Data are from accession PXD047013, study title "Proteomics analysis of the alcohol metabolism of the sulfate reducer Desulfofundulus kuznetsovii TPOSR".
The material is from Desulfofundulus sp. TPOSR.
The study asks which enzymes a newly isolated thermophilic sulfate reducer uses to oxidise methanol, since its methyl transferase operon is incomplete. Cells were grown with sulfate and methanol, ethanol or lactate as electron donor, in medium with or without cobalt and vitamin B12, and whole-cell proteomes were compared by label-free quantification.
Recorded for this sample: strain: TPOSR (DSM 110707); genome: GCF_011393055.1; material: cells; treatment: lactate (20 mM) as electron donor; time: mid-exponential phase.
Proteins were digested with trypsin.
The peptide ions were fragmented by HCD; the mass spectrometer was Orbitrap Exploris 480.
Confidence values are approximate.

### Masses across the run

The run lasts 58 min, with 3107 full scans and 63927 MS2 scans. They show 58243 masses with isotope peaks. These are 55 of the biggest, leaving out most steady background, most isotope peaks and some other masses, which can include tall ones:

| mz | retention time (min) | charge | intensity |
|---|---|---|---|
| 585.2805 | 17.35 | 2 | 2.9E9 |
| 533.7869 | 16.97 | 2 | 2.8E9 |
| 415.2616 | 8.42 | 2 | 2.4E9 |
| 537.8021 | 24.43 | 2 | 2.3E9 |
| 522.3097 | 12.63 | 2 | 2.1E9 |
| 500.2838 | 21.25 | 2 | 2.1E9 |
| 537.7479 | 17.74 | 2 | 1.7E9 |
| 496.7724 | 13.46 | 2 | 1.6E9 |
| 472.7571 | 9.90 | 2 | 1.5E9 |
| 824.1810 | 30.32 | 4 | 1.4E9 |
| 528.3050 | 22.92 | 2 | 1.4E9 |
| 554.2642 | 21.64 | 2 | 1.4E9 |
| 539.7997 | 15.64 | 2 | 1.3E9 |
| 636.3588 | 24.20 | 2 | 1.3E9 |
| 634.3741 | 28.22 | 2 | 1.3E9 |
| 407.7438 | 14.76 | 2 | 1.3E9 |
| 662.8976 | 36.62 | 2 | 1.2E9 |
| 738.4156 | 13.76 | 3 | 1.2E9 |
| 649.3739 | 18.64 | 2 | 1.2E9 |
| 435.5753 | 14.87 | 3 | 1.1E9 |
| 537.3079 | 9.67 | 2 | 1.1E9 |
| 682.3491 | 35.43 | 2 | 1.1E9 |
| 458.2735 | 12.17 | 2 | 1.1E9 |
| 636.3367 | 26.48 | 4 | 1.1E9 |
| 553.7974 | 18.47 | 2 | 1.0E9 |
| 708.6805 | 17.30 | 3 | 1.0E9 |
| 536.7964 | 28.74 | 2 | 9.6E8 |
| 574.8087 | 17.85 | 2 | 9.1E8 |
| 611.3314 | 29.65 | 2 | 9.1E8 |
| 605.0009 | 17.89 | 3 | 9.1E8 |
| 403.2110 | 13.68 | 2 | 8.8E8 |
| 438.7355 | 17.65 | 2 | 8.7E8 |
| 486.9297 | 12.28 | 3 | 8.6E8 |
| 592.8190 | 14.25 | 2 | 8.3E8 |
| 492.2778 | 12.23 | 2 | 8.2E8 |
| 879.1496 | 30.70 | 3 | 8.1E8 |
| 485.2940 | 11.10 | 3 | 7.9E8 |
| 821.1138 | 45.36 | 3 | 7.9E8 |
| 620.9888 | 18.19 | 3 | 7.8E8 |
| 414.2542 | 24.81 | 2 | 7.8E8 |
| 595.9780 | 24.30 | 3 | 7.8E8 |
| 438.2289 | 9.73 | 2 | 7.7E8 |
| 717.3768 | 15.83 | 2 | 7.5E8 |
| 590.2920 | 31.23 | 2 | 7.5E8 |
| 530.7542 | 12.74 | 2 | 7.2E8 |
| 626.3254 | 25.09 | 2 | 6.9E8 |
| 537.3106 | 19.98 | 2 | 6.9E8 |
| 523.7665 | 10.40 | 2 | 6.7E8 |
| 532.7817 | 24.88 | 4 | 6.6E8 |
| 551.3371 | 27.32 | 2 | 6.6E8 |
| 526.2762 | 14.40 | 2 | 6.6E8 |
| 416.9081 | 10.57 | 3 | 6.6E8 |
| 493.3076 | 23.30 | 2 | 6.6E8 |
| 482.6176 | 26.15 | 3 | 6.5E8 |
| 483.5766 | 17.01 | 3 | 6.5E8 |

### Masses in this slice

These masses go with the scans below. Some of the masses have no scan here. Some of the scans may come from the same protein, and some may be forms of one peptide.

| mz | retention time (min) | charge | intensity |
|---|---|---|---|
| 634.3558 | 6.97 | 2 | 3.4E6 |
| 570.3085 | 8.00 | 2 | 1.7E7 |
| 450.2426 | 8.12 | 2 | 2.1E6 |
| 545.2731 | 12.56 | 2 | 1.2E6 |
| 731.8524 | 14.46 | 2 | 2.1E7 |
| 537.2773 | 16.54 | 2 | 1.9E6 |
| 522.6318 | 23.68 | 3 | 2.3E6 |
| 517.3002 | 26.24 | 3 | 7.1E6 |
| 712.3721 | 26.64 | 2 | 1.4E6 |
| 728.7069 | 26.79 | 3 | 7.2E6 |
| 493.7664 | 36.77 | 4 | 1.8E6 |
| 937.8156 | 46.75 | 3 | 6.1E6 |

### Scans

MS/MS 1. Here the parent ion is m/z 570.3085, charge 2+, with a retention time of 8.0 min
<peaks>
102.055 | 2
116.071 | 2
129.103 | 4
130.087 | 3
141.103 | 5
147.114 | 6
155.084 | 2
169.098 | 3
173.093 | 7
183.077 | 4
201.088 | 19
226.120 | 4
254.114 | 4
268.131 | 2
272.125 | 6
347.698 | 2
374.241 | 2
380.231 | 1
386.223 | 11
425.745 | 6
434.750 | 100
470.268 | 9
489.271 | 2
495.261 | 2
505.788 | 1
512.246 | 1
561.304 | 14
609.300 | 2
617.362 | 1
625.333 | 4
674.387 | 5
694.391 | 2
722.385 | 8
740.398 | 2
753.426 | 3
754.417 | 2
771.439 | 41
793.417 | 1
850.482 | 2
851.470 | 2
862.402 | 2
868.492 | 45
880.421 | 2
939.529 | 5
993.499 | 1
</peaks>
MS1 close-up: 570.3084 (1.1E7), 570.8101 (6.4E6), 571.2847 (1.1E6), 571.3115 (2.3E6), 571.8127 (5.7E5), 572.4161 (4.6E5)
Marked peaks:
434.750: y8++
868.492: y8+
771.439: y7+
201.088: b2+
561.304: precursor-H2O++
386.223: y7++
470.268: y9++
173.093: a2+
147.114: y1+
272.125: b3+
425.745: y8-H2O++
674.387: y6+
939.529: y9+
141.103: internal-AP-CO
183.077: b2-H2O+
254.114: b3-H2O+
129.103: y1-H2O+
625.333: internal-PGKDNI
169.098: internal-AP
130.087: y1-NH3+
753.426: y7-H2O+
374.241: y3+
495.261: internal-PPGKD
489.271: y4+
880.421: b9+
609.300: internal-PPGKDN
850.482: y8-H2O+
102.055: a1+
754.417: y7-NH3+
851.470: y8-NH3+
155.084: internal-PG
862.402: b9-H2O+
993.499: b10+
380.231: internal-PPGK
617.362: y5+
512.246: internal-PGKDN
505.788: y10++
Candidate: EAAPPGKDNIK (99%)

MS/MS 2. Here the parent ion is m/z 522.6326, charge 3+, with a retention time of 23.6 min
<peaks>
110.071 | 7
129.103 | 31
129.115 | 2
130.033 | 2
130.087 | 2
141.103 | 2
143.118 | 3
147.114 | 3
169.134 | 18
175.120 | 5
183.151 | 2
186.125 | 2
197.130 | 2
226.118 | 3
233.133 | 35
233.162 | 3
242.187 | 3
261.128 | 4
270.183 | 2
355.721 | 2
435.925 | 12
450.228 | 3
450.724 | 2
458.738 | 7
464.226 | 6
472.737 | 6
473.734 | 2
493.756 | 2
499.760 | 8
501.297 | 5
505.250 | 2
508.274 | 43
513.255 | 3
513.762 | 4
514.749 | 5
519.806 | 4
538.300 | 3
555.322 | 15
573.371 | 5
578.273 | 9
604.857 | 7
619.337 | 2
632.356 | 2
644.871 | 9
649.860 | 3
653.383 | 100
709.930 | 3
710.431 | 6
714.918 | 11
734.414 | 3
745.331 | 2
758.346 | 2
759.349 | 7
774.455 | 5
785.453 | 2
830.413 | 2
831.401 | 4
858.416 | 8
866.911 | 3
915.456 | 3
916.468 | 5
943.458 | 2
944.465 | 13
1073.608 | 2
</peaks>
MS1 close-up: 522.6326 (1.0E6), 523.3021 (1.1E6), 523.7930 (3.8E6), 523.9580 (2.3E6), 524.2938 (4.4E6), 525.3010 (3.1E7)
Marked peaks:
653.383: y11++
233.133: a2+
555.322: y9++
435.925: y11+++
644.871: y11-NH3++
604.857: y10++
110.071: H immonium
501.297: precursor-CH4SO+++
175.120: y1+
519.806: y8++
261.128: b2+
709.930: y12++
785.453: y6-NH3+
197.130: b2-CH4SO+
129.115: R immonium
Candidate: M[Oxidation]LPVAHVFNRLPR (99%)

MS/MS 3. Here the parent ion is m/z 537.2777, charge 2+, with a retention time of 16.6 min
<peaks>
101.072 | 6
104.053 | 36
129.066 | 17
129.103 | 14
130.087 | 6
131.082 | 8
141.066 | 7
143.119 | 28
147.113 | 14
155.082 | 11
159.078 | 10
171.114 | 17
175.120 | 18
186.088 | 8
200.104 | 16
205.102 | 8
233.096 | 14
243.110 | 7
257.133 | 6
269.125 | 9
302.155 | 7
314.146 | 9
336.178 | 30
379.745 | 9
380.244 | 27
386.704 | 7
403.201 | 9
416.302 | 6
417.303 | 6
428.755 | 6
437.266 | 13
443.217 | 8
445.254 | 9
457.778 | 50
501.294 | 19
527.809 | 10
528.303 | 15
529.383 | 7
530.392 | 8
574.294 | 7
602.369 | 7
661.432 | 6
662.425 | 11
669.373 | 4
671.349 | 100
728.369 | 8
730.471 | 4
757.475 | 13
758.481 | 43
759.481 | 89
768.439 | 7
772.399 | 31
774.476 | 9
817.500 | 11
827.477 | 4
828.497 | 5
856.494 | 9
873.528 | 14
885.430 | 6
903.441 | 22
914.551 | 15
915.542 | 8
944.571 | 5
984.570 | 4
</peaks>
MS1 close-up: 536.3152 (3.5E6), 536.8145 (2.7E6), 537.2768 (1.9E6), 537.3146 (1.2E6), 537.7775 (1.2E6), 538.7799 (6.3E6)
Marked peaks:
671.349: y6+
104.053: M immonium
772.399: y7+
336.178: y6++
143.119: a2+
903.441: y8+
175.120: y1+
171.114: b2+
445.254: y4+
403.201: b4+
443.217: y8-H2O++
302.155: b3+
574.294: y5+
386.704: y7++
885.430: y8-H2O+
101.072: Q immonium
Candidate: GLMTPEQAAR (99%)

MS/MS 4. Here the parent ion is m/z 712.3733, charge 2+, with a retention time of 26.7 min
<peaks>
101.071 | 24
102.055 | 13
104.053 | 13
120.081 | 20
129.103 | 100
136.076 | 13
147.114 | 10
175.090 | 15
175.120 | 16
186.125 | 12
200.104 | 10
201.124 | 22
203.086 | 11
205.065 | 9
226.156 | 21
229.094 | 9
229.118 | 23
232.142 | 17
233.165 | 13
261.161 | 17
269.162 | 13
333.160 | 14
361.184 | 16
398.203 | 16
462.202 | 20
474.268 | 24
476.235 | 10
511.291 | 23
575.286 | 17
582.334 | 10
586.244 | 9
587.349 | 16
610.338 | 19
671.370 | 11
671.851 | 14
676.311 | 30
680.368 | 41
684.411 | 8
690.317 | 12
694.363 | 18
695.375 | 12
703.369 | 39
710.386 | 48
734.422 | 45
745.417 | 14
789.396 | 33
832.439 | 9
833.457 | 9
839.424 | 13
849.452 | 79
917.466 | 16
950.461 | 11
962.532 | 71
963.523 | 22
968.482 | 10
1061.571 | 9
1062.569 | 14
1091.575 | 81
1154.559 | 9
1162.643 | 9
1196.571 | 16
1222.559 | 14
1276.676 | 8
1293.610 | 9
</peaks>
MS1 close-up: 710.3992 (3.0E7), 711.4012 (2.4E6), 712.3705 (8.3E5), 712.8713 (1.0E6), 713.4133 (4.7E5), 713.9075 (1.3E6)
Marked peaks:
1091.575: y9+
849.452: y7+
962.532: y8+
734.422: y6+
680.368: precursor-CH4SO++
703.369: precursor-H2O++
474.268: y4+
511.291: b5-CH4SO+
229.118: internal-ID
201.124: internal-ID-CO
462.202: b4+
120.081: F immonium
610.338: y10++
575.286: b5+
232.142: y2+
261.161: internal-FI
361.184: y3+
587.349: y5+
175.120: y1+
398.203: b4-CH4SO+
333.160: b3+
102.055: E immonium
269.162: b3-CH4SO+
233.165: internal-FI-CO
104.053: M immonium
690.317: b6+
186.125: internal-GK
950.461: b8+
205.065: b2+
Candidate: M[Oxidation]GKEIDFIIEGR (90%)
Likely interfering peptide: MADWQIAEEAEK (2+, m/z 710.83): y1+ 147.114, b2+ 203.086, y4+ 476.235, y6+ 676.311, y7+ 789.396, y8+ 917.466

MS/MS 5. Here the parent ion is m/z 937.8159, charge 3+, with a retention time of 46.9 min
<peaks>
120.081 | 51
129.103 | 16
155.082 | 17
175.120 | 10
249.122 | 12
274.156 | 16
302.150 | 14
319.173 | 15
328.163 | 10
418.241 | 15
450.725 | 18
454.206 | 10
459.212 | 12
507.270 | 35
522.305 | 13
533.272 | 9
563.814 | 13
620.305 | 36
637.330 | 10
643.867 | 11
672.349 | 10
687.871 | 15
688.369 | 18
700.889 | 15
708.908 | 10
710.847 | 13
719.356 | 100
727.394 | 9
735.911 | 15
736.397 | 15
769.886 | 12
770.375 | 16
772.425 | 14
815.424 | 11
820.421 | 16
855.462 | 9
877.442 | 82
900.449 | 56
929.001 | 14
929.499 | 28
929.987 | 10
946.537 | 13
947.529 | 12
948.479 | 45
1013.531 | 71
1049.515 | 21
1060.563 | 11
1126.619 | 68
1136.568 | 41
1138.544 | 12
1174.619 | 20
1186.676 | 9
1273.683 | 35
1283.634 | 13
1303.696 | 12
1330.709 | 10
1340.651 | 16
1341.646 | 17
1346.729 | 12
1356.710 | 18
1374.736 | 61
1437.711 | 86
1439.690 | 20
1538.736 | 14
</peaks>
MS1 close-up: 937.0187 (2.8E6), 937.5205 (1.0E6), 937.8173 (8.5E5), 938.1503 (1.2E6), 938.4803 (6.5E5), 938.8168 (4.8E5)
Marked peaks:
719.356: y15++
1437.711: y15+
877.442: y9+
1013.531: b9+
1126.619: b10+
1374.736: b12+
900.449: b8+
120.081: F immonium
948.479: y10+
1136.568: y12+
620.305: y6+
1273.683: b11+
507.270: b9++
1049.515: y11+
688.369: b12++ M+1
1356.710: b12-H2O+
450.725: b8++
155.082: internal-PG
1341.646: y14+ M+1
820.421: y8+
1340.651: y14+
319.173: y3+
687.871: b12++
736.397: b13++
418.241: y4+
302.150: y3-NH3+
1538.736: y16+
563.814: b10++
710.847: y15-NH3++
1283.634: y13+
769.886: y16++
249.122: internal-FT
175.120: y1+
328.163: b6-NH3++
727.394: b13-H2O++
533.272: y5+
Candidate: ASDREILDLIFTPGFSTAGTVSDVSGR (99%)

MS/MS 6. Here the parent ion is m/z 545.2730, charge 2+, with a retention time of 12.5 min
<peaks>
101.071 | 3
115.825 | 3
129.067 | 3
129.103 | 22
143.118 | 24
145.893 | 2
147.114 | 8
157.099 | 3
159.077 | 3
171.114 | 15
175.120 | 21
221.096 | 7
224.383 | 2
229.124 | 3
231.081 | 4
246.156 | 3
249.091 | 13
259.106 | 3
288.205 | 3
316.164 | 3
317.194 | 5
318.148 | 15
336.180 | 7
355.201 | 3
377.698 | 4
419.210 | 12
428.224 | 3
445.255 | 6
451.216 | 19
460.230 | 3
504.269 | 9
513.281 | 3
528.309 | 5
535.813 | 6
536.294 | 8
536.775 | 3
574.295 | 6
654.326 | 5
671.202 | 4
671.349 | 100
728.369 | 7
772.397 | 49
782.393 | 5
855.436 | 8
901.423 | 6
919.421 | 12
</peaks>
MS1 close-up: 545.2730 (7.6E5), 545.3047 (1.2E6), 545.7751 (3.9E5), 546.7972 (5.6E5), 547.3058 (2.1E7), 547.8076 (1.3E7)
Relative to scan 3, the neutral mass is about 15.99 Da heavier. Recurring here: scan 3's b2+, y1+, y4+, y5+, y6+, y6++ and y7+. Shifted by that mass: that scan's b3+ to 318.148.
Marked peaks:
671.349: y6+
772.397: y7+
143.118: a2+
175.120: y1+
451.216: y8-H2O++
171.114: b2+
318.148: b3+
249.091: internal-M[Oxidation]T
855.436: y8-CH4SO+
336.180: y6++
221.096: internal-M[Oxidation]T-CO
901.423: y8-H2O+
574.295: y5+
445.255: y4+
654.326: y6-NH3+
317.194: y3+
377.698: y7-H2O++
231.081: internal-M[Oxidation]T-H2O
101.071: Q immonium
246.156: y2+
428.224: y4-NH3+
355.201: b4-CH4SO+
Candidate: GLM[Oxidation]TPEQAAR (99%)

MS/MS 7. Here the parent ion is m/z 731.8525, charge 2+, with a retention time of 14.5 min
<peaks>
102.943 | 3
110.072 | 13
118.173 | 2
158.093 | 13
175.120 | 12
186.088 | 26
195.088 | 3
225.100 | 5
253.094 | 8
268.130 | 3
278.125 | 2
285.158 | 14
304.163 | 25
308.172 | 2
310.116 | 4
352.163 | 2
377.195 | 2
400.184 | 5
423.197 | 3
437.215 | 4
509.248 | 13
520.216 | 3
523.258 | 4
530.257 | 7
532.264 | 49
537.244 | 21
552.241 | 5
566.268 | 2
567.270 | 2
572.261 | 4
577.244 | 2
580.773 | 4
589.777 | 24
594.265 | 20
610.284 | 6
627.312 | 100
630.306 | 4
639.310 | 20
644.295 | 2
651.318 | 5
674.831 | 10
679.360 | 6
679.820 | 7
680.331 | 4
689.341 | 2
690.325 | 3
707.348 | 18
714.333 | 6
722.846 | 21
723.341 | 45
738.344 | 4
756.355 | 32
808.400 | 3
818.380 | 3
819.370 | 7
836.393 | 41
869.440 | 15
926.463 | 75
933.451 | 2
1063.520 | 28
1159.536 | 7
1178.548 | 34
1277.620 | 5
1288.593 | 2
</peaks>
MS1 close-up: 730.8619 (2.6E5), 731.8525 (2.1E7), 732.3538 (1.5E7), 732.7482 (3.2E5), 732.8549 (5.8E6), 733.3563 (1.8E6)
Marked peaks:
627.312: y5+
926.463: y8+
532.264: y9++
723.341: precursor-NH3++
836.393: b8+
1178.548: y10+
756.355: y6+
1063.520: y9+
186.088: b2+
304.163: y2+
589.777: y10++
537.244: b5+
722.846: precursor-H2O++
639.310: y11++
594.265: b6+
707.348: b7+
869.440: y7+
285.158: b3+
110.072: H immonium
509.248: a5+
158.093: a2+
175.120: y1+
674.831: y12++
253.094: internal-DH
1159.536: b11+
530.257: y4+
819.370: b8-NH3+
610.284: y5-NH3+
400.184: b4+
225.100: internal-DH-CO
1277.620: y11+
437.215: internal-HGIE
630.306: y11-H2O++
523.258: y9-H2O++
738.344: y6-H2O+
310.116: internal-DHG
580.773: y10-H2O++
808.400: a8+
690.325: b7-NH3+
423.197: internal-AVDH
520.216: b5-NH3+
818.380: b8-H2O+
195.088: internal-HG
268.130: b3-NH3+
1288.593: b12+
352.163: internal-VDH
566.268: a6+
689.341: b7-H2O+
577.244: b6-NH3+
933.451: b9+
308.172: internal-HGI
Candidate: NAVDHGIEPPEER (99%)

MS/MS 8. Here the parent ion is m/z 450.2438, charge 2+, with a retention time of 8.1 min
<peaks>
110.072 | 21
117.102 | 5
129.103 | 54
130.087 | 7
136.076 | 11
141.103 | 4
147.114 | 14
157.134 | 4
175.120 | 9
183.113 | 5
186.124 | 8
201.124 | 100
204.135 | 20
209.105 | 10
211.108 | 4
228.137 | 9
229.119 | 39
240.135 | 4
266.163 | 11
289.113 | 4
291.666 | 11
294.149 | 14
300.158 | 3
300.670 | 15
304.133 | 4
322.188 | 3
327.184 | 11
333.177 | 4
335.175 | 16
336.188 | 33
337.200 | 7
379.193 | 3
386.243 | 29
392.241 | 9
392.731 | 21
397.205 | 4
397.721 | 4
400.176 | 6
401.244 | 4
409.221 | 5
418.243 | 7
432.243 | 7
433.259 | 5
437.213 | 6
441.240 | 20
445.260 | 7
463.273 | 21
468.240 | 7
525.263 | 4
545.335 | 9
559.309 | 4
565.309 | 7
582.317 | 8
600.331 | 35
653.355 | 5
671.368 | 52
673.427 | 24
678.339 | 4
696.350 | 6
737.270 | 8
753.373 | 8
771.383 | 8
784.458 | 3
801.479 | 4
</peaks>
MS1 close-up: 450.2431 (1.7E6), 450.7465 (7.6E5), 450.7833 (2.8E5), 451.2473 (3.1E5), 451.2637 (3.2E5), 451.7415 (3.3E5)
Marked peaks:
201.124: a2+
129.103: y1-H2O+
671.368: y6+
229.119: b2+
600.331: y5+
336.188: y6++
392.731: y7++
463.273: y4+
110.072: H immonium
204.135: y2+
441.240: precursor-H2O++
335.175: y3+
300.670: y5++
147.114: y1+
266.163: internal-HK
209.105: internal-AH
186.124: y2-H2O+
753.373: b7+
445.260: y4-H2O+
565.309: b5+
468.240: internal-AHKM
337.200: internal-AHK
130.087: y1-NH3+
437.213: b4+
696.350: b6+
409.221: a4+
678.339: b6-H2O+
211.108: b2-H2O+
397.205: internal-HKM
322.188: internal-LAH
300.158: b3+
784.458: y7+
Candidate: DLAHKMGK (99%)

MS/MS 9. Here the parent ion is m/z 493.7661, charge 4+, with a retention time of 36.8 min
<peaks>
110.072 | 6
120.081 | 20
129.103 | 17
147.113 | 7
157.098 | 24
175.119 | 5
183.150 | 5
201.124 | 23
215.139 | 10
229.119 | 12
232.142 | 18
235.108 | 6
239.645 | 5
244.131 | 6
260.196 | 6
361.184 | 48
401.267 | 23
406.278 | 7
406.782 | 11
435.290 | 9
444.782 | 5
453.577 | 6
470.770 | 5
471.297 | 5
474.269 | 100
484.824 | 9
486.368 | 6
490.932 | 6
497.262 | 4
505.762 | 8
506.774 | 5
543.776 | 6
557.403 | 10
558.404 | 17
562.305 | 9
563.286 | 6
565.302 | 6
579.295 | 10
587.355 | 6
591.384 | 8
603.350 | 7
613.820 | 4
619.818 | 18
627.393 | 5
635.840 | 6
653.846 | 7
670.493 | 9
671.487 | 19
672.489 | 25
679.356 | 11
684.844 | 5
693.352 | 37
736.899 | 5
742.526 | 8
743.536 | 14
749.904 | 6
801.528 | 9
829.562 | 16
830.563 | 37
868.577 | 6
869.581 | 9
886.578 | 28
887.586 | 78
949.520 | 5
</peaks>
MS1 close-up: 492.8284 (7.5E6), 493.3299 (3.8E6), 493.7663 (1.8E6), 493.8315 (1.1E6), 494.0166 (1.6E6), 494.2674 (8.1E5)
Compared with scan 4, this peptide measures about 548.30 Da heavier. Recurring here: scan 4's y1+, y2+, y3+, y4+ and y5+.
Marked peaks:
474.269: y4+
361.184: y3+
693.352: b12++
201.124: a2+
120.081: F immonium
232.142: y2+
619.818: b11++
229.119: b2+
562.305: b10++
505.762: b9++
110.072: H immonium
587.355: y5+
684.844: b12-NH3++
175.119: y1+
Candidate: DLAHKMGKEIDFIIEGR (99%)
Likely interfering peptide: VGSALALLLK (2+, m/z 492.83): y1+ 147.113, b2+ 157.098, b3+ 244.131, y2+ 260.196, y4+ 486.368, y5+ 557.403, y6+ 670.493

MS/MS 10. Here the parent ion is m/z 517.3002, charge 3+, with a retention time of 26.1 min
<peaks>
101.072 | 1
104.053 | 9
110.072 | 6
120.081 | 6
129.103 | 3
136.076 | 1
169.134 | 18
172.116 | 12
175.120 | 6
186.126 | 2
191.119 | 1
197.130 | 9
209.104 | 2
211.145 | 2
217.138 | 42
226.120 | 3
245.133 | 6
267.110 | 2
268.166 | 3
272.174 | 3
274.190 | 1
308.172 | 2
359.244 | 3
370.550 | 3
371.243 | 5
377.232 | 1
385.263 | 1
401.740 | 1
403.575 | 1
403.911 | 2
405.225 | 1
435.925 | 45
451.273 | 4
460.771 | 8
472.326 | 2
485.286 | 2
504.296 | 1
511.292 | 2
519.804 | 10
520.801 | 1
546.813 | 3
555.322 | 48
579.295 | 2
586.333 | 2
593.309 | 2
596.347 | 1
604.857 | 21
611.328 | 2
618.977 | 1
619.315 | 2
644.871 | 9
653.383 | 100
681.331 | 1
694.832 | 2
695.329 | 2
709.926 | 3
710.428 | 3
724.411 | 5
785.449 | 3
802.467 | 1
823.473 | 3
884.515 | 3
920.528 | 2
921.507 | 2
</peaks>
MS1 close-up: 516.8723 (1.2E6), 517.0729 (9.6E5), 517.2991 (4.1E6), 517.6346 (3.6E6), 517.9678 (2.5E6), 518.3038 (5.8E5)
Against scan 2, the neutral mass is about 16.00 Da lighter. Recurring here: that scan's y1+, y8++, y9++, y10++, y11++, y11+++ and y12++. Moved by the same mass: that scan's b2+ to 245.133.
Marked peaks:
653.383: y11++
555.322: y9++
435.925: y11+++
217.138: a2+
604.857: y10++
169.134: internal-PV-CO
519.804: y8++
197.130: internal-PV
644.871: y11-NH3++
104.053: M immonium
175.120: y1+
110.072: H immonium
120.081: F immonium
245.133: b2+
451.273: y7++
710.428: y12++ M+1
709.926: y12++
546.813: y9-NH3++
272.174: y2+
785.449: y6-NH3+
268.166: internal-PVA
884.515: y7-NH3+
511.292: precursor-H2O+++
308.172: internal-VAH
209.104: internal-AH
403.911: y10+++ M+1
211.145: internal-LP
403.575: y10+++
504.296: internal-PVAHV
802.467: y6+
405.225: internal-PVAH
596.347: y10-NH3++
401.740: y6++
Candidate: MLPVAHVFNRLPR (99%)

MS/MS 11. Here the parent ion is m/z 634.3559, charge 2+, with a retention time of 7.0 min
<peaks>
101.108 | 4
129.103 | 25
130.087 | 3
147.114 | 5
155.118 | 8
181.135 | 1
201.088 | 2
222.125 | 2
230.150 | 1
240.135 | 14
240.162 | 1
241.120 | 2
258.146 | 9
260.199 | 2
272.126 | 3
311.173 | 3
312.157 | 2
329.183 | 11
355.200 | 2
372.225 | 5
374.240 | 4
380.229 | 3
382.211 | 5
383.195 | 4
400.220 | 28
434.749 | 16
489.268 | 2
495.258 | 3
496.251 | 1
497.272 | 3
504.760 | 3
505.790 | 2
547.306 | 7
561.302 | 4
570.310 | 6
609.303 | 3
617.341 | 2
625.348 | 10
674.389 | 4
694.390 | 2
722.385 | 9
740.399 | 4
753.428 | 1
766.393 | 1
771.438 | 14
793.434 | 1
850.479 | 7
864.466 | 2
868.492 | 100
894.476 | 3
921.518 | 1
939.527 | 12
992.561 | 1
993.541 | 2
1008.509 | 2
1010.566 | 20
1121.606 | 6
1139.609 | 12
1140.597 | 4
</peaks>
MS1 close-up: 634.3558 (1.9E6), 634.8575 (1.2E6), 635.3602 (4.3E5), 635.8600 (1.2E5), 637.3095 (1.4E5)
Against scan 1, this peptide measures about 128.09 Da heavier. Shared peaks include that scan's y3+, y4+, y6+, y7+, y8+, y8++, y9+ and y10++. Shifted by that mass: scan 1's b2+ to 329.183 (b3+ here), b3+ to 400.220 (b4+ here), b9+ to 1008.509 (b10+ here), b10+ to 1121.606 (b11+ here).
Marked peaks:
868.492: y8+
400.220: b4+
129.103: y1-H2O+
1010.566: y10+
434.749: y8++
771.438: y7+
240.135: b2-H2O+
1139.609: y11+
939.527: y9+
329.183: b3+
625.348: precursor-H2O++
258.146: b2+
850.479: y8-H2O+
570.310: y11++
1121.606: b11+
382.211: b4-H2O+
372.225: a4+
147.114: y1+
374.240: y3+
101.108: a1+
383.195: b4-NH3+
561.302: b11++
674.389: y6+
495.258: internal-PPGKD
380.229: internal-PPGK
311.173: b3-H2O+
504.760: b10++
894.476: b9+
497.272: b5+
130.087: y1-NH3+
272.126: internal-EAA
609.303: internal-PPGKDN
241.120: b2-NH3+
489.268: y4+
312.157: b3-NH3+
1008.509: b10+
260.199: y2+
201.088: internal-EA
993.541: y10-NH3+
505.790: y10++
496.251: b10-NH3++
921.518: y9-H2O+
753.428: y7-H2O+
230.150: a2+
992.561: y10-H2O+
Candidate: KEAAPPGKDNIK (99%)

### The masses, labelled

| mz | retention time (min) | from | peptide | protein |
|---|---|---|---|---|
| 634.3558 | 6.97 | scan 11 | KEAAPPGKDNIK | Chemotaxis protein CheA (A0A1M6K131) |
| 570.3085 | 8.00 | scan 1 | EAAPPGKDNIK | Chemotaxis protein CheA (A0A1M6K131) |
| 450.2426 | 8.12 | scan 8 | DLAHKMGK | Chemotaxis protein CheA (A0A1M6K131) |
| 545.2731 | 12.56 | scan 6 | GLM[Oxidation]TPEQAAR | Chemotaxis protein CheA (A0A1M6K131) |
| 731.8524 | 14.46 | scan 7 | NAVDHGIEPPEER | Chemotaxis protein CheA (A0A1M6K131) |
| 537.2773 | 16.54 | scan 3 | GLMTPEQAAR | Chemotaxis protein CheA (A0A1M6K131) |
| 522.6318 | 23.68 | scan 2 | M[Oxidation]LPVAHVFNRLPR | Chemotaxis protein CheA (A0A1M6K131) |
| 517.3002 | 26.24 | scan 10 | MLPVAHVFNRLPR | Chemotaxis protein CheA (A0A1M6K131) |
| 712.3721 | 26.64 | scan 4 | M[Oxidation]GKEIDFIIEGR | Chemotaxis protein CheA (A0A1M6K131) |
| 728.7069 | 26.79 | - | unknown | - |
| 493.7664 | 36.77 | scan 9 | DLAHKMGKEIDFIIEGR | Chemotaxis protein CheA (A0A1M6K131) |
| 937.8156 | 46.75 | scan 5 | ASDREILDLIFTPGFSTAGTVSDVSGR | Chemotaxis protein CheA (A0A1M6K131) |

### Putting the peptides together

- Scans 1, 2, 3, 4, 5, 6, 7, 8, 9, 10 and 11: 9 peptides of Chemotaxis protein CheA (SAMN02745219_02756, A0A1M6K131, Desulfofundulus thermosubterraneus). These scans cover residues 315-326, 395-407, 411-427, 449-461 and 507-543 of its 726 residues.